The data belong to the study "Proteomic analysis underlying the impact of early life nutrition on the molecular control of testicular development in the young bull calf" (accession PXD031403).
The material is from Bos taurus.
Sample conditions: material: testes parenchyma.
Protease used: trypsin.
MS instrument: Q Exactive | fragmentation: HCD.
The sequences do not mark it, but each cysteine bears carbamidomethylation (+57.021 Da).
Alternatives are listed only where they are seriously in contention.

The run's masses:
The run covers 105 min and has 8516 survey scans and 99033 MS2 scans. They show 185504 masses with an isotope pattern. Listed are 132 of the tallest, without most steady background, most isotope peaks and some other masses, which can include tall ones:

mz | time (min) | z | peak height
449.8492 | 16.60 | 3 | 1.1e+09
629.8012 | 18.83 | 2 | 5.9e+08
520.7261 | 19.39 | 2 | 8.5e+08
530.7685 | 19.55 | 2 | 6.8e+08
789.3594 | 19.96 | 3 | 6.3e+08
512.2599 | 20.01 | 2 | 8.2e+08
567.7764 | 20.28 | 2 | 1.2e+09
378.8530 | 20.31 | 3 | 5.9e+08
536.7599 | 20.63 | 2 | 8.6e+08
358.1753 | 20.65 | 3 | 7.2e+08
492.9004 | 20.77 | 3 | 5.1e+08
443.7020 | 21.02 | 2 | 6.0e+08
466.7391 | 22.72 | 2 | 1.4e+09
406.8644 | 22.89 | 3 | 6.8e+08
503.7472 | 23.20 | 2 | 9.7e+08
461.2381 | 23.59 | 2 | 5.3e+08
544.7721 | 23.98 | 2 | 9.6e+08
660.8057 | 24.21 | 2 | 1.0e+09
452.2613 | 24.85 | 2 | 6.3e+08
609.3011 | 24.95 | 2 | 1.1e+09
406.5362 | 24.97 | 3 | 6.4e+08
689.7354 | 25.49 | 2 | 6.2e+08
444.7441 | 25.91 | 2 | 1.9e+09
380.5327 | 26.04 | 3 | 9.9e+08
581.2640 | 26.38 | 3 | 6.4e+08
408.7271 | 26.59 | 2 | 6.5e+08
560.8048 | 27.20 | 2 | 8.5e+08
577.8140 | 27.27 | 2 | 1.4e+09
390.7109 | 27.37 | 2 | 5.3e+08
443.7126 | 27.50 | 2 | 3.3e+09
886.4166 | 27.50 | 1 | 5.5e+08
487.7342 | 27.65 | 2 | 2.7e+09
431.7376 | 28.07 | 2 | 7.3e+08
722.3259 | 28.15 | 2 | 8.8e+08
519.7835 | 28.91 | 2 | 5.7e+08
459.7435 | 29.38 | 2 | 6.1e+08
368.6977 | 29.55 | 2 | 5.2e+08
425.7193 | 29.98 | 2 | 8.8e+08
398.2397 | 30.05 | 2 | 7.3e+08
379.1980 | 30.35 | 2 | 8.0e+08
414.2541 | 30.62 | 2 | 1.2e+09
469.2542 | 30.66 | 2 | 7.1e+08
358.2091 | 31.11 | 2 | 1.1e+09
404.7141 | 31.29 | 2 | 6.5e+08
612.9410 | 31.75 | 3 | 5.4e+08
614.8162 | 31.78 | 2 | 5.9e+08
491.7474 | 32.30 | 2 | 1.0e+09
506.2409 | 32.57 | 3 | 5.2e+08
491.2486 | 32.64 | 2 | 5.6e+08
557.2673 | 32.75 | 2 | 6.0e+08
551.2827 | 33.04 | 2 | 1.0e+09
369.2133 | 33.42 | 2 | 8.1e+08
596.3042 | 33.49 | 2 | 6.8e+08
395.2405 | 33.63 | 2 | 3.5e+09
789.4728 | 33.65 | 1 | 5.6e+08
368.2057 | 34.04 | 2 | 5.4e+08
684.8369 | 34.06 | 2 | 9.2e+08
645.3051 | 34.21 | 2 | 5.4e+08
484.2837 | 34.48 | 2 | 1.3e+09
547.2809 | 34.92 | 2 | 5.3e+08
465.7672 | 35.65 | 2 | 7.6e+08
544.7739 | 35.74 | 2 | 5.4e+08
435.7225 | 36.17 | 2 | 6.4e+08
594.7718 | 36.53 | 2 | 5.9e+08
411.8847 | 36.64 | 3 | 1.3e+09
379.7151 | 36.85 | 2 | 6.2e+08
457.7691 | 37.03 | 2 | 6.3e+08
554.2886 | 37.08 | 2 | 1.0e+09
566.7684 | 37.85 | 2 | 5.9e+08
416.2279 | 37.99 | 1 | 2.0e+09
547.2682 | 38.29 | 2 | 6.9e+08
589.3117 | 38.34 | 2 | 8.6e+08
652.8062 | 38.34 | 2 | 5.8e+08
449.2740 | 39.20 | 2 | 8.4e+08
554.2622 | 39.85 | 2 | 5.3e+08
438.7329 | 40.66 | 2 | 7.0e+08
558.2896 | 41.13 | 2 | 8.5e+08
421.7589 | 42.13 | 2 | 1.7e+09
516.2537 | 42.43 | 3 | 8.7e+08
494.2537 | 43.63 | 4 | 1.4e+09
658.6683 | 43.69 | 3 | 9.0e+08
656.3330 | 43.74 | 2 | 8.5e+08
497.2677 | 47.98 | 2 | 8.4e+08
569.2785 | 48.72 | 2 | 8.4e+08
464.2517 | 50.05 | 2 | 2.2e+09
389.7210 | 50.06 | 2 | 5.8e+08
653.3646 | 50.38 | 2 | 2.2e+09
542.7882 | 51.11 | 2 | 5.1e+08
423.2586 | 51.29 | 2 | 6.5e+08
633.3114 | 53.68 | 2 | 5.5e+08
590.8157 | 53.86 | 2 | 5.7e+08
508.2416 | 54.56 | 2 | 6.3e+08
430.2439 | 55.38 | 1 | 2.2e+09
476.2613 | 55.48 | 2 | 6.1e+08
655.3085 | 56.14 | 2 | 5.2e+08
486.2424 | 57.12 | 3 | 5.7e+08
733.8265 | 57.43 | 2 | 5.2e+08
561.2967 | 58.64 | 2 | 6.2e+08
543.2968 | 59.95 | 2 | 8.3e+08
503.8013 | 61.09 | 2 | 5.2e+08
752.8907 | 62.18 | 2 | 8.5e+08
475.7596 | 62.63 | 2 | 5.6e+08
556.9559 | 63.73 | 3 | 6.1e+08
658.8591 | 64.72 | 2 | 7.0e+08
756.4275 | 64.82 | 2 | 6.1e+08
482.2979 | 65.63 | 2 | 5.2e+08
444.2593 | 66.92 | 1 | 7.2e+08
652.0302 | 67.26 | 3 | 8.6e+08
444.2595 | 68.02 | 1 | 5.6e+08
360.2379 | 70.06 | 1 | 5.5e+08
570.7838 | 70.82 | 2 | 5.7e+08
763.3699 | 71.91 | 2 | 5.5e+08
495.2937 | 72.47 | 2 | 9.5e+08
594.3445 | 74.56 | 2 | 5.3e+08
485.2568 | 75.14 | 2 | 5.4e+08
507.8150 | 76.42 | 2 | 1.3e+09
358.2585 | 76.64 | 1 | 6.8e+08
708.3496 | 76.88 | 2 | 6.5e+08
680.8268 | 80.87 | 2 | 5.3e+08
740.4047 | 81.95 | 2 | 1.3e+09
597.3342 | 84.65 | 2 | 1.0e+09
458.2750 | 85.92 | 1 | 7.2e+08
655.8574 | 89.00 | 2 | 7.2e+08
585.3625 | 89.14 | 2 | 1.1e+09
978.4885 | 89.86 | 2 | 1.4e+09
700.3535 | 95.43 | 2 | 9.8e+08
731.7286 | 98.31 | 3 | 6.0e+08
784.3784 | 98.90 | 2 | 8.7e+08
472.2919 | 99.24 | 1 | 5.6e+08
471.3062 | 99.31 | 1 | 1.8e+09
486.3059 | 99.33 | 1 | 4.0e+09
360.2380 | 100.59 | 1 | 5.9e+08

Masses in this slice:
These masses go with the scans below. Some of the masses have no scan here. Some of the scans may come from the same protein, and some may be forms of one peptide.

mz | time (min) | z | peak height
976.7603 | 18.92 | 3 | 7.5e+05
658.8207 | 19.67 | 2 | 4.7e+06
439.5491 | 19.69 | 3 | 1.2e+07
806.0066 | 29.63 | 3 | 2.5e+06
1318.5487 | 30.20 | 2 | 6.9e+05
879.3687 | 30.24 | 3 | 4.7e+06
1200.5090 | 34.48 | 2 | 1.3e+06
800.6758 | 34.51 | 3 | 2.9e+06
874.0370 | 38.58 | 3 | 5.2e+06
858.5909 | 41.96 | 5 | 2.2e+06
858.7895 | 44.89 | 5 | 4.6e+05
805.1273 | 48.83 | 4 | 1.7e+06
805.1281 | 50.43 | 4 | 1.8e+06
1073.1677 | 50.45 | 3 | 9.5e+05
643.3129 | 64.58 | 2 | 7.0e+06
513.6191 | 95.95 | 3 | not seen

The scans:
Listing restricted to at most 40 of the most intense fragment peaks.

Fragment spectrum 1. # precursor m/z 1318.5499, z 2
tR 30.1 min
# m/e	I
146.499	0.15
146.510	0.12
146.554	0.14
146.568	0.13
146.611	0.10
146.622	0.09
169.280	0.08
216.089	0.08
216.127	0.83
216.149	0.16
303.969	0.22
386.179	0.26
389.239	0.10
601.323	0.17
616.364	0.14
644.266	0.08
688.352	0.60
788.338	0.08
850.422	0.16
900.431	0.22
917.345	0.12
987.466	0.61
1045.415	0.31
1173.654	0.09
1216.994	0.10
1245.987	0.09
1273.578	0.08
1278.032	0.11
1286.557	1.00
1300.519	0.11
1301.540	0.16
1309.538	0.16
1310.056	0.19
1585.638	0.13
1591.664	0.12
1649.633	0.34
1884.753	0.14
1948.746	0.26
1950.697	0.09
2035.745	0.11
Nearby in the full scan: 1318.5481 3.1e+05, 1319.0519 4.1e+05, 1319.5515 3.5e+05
Fragment ions:
| m/z | ion |
|---|---|
| 386.179 | b_4 |
| 389.239 | y_3 |
| 601.323 | y_5 |
| 644.266 | b_6 |
| 688.352 | y_6 |
| 900.431 | y_8 |
| 917.345 | b_9 |
| 987.466 | y_9 |
| 1045.415 | b_10 |
| 1286.557 | p-CH4SO++ |
| 1300.519 | b_13 |
| 1309.538 | p-H2O++ |
| 1310.056 | p-NH3++ |
| 1585.638 | b_16-CH4SO |
| 1591.664 | y_15 |
| 1649.633 | b_16 |
| 1884.753 | b_19-CH4SO |
| 1948.746 | b_19 |
| 2035.745 | b_20 |
First choice: RGGDEESGEQPSASM(+15.99)DSPDSPDELK (0.90)

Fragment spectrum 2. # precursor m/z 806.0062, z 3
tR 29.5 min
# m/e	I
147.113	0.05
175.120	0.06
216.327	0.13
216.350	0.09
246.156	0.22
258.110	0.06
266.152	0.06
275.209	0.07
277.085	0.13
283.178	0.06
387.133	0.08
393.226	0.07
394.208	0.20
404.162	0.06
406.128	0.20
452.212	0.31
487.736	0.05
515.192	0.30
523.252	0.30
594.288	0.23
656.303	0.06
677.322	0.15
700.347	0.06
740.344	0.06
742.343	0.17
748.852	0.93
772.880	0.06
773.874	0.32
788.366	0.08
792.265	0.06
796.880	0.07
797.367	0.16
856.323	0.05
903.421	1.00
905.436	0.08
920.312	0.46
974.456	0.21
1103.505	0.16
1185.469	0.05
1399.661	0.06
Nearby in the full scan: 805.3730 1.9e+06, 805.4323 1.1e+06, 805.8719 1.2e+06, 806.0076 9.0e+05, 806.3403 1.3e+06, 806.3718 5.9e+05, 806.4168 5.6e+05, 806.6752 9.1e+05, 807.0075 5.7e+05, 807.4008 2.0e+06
Fragment ions:
| m/z | ion |
|---|---|
| 175.120 | y_1 |
| 246.156 | y_2 |
| 258.110 | EQ internal |
| 266.152 | PPA internal |
| 277.085 | b_2 |
| 387.133 | EPC internal |
| 394.208 | QPPA internal |
| 406.128 | b_3 |
| 452.212 | y_8++ |
| 487.736 | y_9++ |
| 515.192 | PCEQ internal |
| 523.252 | PPAQE internal |
| 594.288 | PPAQEA internal |
| 677.322 | y_6 |
| 740.344 | y_14-NH3++ |
| 748.852 | y_14++ |
| 788.366 | y_7-H2O |
| 792.265 | b_6 |
| 903.421 | y_8 |
| 920.312 | b_7 |
| 974.456 | y_9 |
| 1103.505 | y_10 |
| 1185.469 | b_10 |
| 1399.661 | y_13 |
First choice: M(+15.99)EEPCEQPPAQEAPESTQDAR (0.99)

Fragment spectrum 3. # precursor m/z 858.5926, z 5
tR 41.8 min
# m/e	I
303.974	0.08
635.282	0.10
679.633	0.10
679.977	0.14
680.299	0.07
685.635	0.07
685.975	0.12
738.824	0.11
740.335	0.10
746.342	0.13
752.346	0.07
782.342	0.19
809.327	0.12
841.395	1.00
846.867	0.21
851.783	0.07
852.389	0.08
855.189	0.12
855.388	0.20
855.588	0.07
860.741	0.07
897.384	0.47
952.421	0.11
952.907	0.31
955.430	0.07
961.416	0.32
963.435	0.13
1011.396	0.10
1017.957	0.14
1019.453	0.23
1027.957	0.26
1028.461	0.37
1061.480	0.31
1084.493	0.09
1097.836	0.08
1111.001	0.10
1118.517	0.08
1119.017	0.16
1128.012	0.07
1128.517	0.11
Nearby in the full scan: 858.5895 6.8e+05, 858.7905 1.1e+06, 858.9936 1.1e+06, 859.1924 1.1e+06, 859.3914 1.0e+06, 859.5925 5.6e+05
Fragment ions:
| m/z | ion |
|---|---|
| 685.635 | b_18+++ |
| 685.975 | b_18+++ iso1 |
| 738.824 | y_14++ |
| 752.346 | b_20+++ |
| 782.342 | y_15++ |
| 846.867 | y_16++ |
| 855.189 | p-NH3^5 |
| 855.388 | p-NH3^5 iso1 |
| 855.588 | p-NH3^5 iso2 |
| 897.384 | y_17++ |
| 952.907 | y_18-NH3++ |
| 961.416 | y_18++ |
| 963.435 | b_17++ |
| 1017.957 | y_19++ |
| 1019.453 | b_18-NH3++ |
| 1027.957 | b_18++ |
| 1028.461 | b_18++ iso1 |
| 1061.480 | y_20++ |
| 1084.493 | b_19++ |
| 1119.017 | b_20-H2O++ |
| 1128.012 | b_20++ |
| 1128.517 | b_20++ iso1 |
First choice: QSTEKPEEAPQREPSCAEISLQTESGQAAEEGKDEGEEK (0.60); something unlisted (0.40)

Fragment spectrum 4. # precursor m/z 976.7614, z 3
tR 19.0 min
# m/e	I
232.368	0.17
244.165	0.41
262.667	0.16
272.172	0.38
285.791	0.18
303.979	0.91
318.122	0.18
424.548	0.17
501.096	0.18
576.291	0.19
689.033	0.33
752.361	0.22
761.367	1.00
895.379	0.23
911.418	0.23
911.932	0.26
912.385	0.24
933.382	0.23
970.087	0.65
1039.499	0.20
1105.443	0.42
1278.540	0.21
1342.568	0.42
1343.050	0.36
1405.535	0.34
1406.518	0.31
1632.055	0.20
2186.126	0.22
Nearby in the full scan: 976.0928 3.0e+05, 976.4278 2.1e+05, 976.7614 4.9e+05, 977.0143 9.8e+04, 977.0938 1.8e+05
Fragment ions:
| m/z | ion |
|---|---|
| 244.165 | y_2 |
| 752.361 | y_14-H2O++ |
| 761.367 | y_14++ |
| 911.418 | y_18++ |
| 933.382 | b_19++ |
| 970.087 | p-H2O+++ |
| 1405.535 | b_15 |
First choice: KDESEGAGESDGAGDHPEPSRETGDATPK picked at isotope +2 (0.60); something unlisted (0.40)

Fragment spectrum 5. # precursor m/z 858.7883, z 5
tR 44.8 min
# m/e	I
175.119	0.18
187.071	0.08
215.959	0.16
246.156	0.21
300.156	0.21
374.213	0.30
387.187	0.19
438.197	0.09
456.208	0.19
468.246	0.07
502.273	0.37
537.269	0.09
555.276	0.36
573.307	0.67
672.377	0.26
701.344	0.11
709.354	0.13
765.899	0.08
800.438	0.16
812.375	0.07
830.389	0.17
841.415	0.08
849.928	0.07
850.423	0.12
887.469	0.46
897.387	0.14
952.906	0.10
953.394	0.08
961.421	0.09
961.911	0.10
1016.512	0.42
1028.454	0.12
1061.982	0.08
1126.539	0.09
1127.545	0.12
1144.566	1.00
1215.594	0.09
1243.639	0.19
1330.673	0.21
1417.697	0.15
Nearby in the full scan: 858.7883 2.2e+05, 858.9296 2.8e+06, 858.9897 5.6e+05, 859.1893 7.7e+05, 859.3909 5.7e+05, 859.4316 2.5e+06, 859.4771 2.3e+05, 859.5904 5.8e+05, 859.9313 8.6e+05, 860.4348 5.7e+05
Fragment ions:
| m/z | ion |
|---|---|
| 387.187 | y_3-H2O |
| 456.208 | b_8-H2O++ |
| 812.375 | y_23+++ |
| 897.387 | y_17++ |
| 952.906 | y_18-NH3++ |
| 961.421 | y_18++ |
| 1028.454 | b_18++ |
First choice: QSTEKPEEAPQ(+0.98)REPSCAEISLQTESGQAAEEGKDEGEEK (0.20); QSTEKPEEAPQREPSCAEISLQ(+0.98)TESGQAAEEGKDEGEEK (0.15); Q(+0.98)STEKPEEAPQREPSCAEISLQTESGQAAEEGKDEGEEK (0.10); something unlisted (0.55)
Too few site-determining ions to place the modification firmly.

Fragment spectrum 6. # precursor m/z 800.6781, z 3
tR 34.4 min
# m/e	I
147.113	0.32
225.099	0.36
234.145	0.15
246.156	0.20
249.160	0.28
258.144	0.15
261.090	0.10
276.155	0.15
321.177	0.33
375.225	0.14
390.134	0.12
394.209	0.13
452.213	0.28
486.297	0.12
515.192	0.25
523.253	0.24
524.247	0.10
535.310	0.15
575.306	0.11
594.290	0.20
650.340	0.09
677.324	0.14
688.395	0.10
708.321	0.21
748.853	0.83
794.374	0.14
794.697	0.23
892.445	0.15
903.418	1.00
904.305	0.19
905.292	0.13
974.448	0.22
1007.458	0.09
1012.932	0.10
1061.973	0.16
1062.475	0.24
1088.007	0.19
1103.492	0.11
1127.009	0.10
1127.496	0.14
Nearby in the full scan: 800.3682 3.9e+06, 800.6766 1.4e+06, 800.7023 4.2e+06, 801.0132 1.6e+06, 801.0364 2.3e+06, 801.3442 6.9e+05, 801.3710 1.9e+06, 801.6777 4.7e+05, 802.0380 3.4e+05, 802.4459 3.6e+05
Compared with scan 2, the neutral mass is about 15.98 Da lighter. The peaks in common include that scan's y_2, y_6, y_8, y_8++, y_9, y_10 and y_14++. Shifted by that mass: that scan's b_3 to 390.134.
Fragment ions:
| m/z | ion |
|---|---|
| 246.156 | y_2 |
| 261.090 | b_2 |
| 390.134 | b_3 |
| 394.209 | QPPA internal |
| 452.213 | y_8++ |
| 515.192 | PCEQ internal |
| 523.253 | PPAQE internal |
| 594.290 | PPAQEA internal |
| 677.324 | y_6 |
| 748.853 | y_14++ |
| 903.418 | y_8 |
| 974.448 | y_9 |
| 1103.492 | y_10 |
First choice: MEEPCEQPPAQEAPESTQDAR (0.90)

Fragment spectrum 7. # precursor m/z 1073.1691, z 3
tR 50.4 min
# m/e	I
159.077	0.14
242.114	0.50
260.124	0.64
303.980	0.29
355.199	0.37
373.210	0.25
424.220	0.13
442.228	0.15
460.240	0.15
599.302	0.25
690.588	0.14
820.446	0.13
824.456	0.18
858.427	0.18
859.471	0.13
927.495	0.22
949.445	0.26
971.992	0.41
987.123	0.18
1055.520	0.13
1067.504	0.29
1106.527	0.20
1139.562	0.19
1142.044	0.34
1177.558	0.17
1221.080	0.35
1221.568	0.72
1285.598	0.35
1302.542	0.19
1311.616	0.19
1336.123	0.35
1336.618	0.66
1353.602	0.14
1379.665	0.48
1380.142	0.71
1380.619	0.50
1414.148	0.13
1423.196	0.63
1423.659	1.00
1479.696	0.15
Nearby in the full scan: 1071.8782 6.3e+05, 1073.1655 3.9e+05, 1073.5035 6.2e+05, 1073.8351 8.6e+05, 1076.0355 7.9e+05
Fragment ions:
| m/z | ion |
|---|---|
| 159.077 | b_2 |
| 242.114 | b_3-H2O |
| 260.124 | b_3 |
| 355.199 | b_4-H2O |
| 373.210 | b_4 |
| 442.228 | b_5-H2O |
| 460.240 | b_5 |
| 599.302 | y_5 |
| 824.456 | y_7 |
| 1067.504 | p-NH3+++ |
| 1106.527 | y_20++ |
| 1139.562 | y_10 |
| 1142.044 | y_21++ |
| 1177.558 | y_22++ |
| 1221.080 | y_23++ |
| 1285.598 | y_24++ |
| 1311.616 | y_12 |
| 1336.123 | y_25++ |
| 1336.618 | y_25++ iso1 |
| 1414.148 | b_28-H2O++ |
| 1479.696 | y_28++ |
First choice: SATLSSTESAASEVQEEAKGN(+0.98)GEEPKPEEPK (0.85); something unlisted (0.15)

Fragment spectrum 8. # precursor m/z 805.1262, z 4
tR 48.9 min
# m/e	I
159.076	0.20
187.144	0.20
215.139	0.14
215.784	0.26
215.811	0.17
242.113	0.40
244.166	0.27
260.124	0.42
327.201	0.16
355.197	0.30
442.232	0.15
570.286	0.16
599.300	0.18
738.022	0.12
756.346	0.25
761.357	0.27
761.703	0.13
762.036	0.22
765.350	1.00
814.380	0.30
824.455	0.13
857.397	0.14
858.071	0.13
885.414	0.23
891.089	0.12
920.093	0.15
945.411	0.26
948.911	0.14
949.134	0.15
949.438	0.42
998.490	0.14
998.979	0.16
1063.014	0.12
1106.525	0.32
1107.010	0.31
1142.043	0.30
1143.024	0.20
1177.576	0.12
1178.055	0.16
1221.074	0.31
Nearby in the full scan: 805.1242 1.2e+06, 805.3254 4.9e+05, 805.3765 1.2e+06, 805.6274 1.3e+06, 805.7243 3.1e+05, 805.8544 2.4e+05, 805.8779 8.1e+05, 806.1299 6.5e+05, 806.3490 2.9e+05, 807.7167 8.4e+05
The same neutral mass as scan 7, at another charge, but 2 min earlier. The peaks in common include scan 7's b_2, b_3, y_5, y_7, y_20++, y_21++, y_22++ and y_23++.
Fragment ions:
| m/z | ion |
|---|---|
| 159.076 | b_2 |
| 187.144 | TL-CO internal |
| 215.139 | TL internal |
| 242.113 | b_3-H2O |
| 244.166 | y_2 |
| 260.124 | b_3 |
| 355.197 | b_4-H2O |
| 442.232 | b_5-H2O |
| 570.286 | y_10++ |
| 599.300 | y_5 |
| 738.022 | y_20+++ |
| 761.703 | y_21+++ |
| 762.036 | y_21+++ iso1 |
| 814.380 | y_23+++ |
| 824.455 | y_7 |
| 857.397 | y_24+++ |
| 891.089 | y_25+++ |
| 920.093 | y_26+++ |
| 998.490 | y_18++ |
| 1063.014 | y_19++ |
| 1106.525 | y_20++ |
| 1142.043 | y_21++ |
| 1177.576 | y_22++ |
| 1221.074 | y_23++ |
First choice: SATLSSTESAASEVQEEAKGN(+0.98)GEEPKPEEPK (0.85); SATLSSTESAASEVQ(+0.98)EEAKGNGEEPKPEEPK (0.05)
Too few site-determining ions to place the modification firmly.

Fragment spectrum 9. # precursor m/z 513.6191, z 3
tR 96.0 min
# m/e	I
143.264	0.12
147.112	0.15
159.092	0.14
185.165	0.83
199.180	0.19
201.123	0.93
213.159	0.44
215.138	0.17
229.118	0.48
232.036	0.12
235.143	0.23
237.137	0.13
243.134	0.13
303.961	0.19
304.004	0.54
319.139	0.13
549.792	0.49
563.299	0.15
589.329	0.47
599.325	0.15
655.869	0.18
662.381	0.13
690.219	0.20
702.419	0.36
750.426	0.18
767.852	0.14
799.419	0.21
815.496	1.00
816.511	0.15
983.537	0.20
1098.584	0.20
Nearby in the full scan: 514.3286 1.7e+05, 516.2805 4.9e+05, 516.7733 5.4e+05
Fragment ions:
| m/z | ion |
|---|---|
| 147.112 | y_1 |
| 201.123 | a_2 |
| 229.118 | b_2 |
| 549.792 | y_10++ |
| 563.299 | y_5 |
| 599.325 | y_11++ |
| 655.869 | y_12++ |
| 662.381 | y_6 |
| 799.419 | y_7 |
| 1098.584 | y_10 |
First choice: VEIVAEVHVSTVEK (0.99)

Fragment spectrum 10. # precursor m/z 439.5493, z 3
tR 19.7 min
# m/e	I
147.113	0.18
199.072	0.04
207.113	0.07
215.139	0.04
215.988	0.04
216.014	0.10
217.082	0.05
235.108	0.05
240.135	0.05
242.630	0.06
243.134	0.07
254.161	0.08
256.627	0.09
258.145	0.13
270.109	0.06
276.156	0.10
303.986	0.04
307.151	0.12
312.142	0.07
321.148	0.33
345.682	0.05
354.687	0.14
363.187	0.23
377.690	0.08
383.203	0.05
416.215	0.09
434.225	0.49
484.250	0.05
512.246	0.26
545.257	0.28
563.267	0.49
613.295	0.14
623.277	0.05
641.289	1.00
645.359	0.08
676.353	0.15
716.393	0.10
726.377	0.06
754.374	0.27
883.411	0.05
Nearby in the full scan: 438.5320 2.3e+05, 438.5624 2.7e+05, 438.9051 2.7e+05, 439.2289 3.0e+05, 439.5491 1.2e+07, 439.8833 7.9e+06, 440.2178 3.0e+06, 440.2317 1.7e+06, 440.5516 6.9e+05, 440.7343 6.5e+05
Fragment ions:
| m/z | ion |
|---|---|
| 147.113 | y_1 |
| 199.072 | SE-H2O internal |
| 215.139 | EL-CO internal |
| 217.082 | SE internal |
| 243.134 | EL internal |
| 254.161 | b_2 |
| 256.627 | b_4++ |
| 258.145 | y_2-H2O |
| 276.156 | y_2 |
| 312.142 | b_5-H2O++ |
| 321.148 | b_5++ |
| 363.187 | y_3 |
| 377.690 | b_6++ |
| 383.203 | b_3 |
| 416.215 | y_4-H2O |
| 434.225 | y_4 |
| 484.250 | a_4 |
| 512.246 | b_4 |
| 545.257 | y_5-H2O |
| 563.267 | y_5 |
| 613.295 | a_5 |
| 623.277 | b_5-H2O |
| 641.289 | b_5 |
| 676.353 | y_6 |
| 726.377 | a_6 |
| 754.374 | b_6 |
| 883.411 | b_7 |
First choice: PREEELEASEK (0.99)

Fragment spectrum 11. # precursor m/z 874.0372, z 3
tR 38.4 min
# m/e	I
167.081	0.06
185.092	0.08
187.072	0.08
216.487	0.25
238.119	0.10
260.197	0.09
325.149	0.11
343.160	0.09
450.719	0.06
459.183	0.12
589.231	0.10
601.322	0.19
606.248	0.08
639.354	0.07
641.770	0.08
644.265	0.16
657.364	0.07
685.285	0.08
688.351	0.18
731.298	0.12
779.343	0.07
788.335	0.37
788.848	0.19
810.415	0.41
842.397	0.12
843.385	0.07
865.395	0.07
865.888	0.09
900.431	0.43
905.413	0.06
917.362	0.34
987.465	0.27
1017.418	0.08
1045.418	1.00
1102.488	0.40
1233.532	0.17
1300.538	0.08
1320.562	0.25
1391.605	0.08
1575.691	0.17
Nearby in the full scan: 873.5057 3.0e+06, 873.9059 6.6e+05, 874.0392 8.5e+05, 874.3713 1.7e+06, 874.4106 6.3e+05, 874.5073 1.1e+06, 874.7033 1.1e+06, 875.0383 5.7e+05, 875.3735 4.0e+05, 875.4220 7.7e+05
Compared with scan 1, this peptide measures about 16.00 Da lighter. Recurring here: that scan's b_6, b_9, b_10, b_13, y_5, y_6, y_8 and y_9. Shifted by that mass: scan 1's y_15 to 1575.691.
Fragment ions:
| m/z | ion |
|---|---|
| 167.081 | PS-H2O internal |
| 185.092 | PS internal |
| 187.072 | GE internal |
| 260.197 | y_2 |
| 343.160 | PSAS internal |
| 450.719 | y_8++ |
| 459.183 | b_9++ |
| 589.231 | PSASMD internal |
| 601.322 | y_5 |
| 606.248 | b_12-H2O++ |
| 641.770 | b_13-H2O++ |
| 644.265 | b_6 |
| 685.285 | b_14-H2O++ |
| 688.351 | y_6 |
| 731.298 | b_7 |
| 779.343 | y_15-H2O++ |
| 900.431 | y_8 |
| 917.362 | b_9 |
| 987.465 | y_9 |
| 1017.418 | a_10 |
| 1045.418 | b_10 |
| 1102.488 | y_10 |
| 1233.532 | y_11 |
| 1300.538 | b_13 |
| 1320.562 | y_12 |
| 1391.605 | y_13 |
| 1575.691 | y_15 |
First choice: RGGDEESGEQPSASMDSPDSPDELK (0.99)

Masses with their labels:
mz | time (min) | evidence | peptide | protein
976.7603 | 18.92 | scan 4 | KDESEGAGESDGAGDHPEPSRETGDATPK picked at isotope +2 (uncertain) | AKAP12, if the peptide is right
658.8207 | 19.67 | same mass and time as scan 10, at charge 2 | PREEELEASEK | AKAP12
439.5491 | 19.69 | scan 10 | PREEELEASEK | AKAP12
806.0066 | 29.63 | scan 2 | M(+15.99)EEPCEQPPAQEAPESTQDAR | AKAP12
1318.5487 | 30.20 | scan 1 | RGGDEESGEQPSASM(+15.99)DSPDSPDELK | AKAP12
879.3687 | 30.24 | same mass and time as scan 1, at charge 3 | RGGDEESGEQPSASM(+15.99)DSPDSPDELK | AKAP12
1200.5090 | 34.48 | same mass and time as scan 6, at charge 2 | MEEPCEQPPAQEAPESTQDAR | AKAP12
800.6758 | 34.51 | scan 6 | MEEPCEQPPAQEAPESTQDAR | AKAP12
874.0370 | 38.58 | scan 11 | RGGDEESGEQPSASMDSPDSPDELK | AKAP12
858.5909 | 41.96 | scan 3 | QSTEKPEEAPQREPSCAEISLQTESGQAAEEGKDEGEEK (uncertain) | AKAP12, if the peptide is right
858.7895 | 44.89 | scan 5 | QSTEKPEEAPQ(+0.98)REPSCAEISLQTESGQAAEEGKDEGEEK (only a guess) | AKAP12, if the peptide is right
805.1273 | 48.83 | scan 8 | SATLSSTESAASEVQEEAKGN(+0.98)GEEPKPEEPK (site uncertain) | AKAP12
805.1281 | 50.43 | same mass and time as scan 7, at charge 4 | SATLSSTESAASEVQEEAKGN(+0.98)GEEPKPEEPK | AKAP12
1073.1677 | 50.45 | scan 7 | SATLSSTESAASEVQEEAKGN(+0.98)GEEPKPEEPK | AKAP12
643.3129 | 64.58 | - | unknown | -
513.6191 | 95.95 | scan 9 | VEIVAEVHVSTVEK | AKAP12

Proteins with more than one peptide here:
- Scans 1, 2, 6, 7, 8, 9, 10 and 11: 5 peptides of A-kinase anchoring protein 12 (AKAP12, A0A3Q1MSB2). These scans cover residues 305-315, 330-350, 386-399, 510-534 and 615-645 of its 1740 residues. Scans 3, 4 and 5 may belong here too.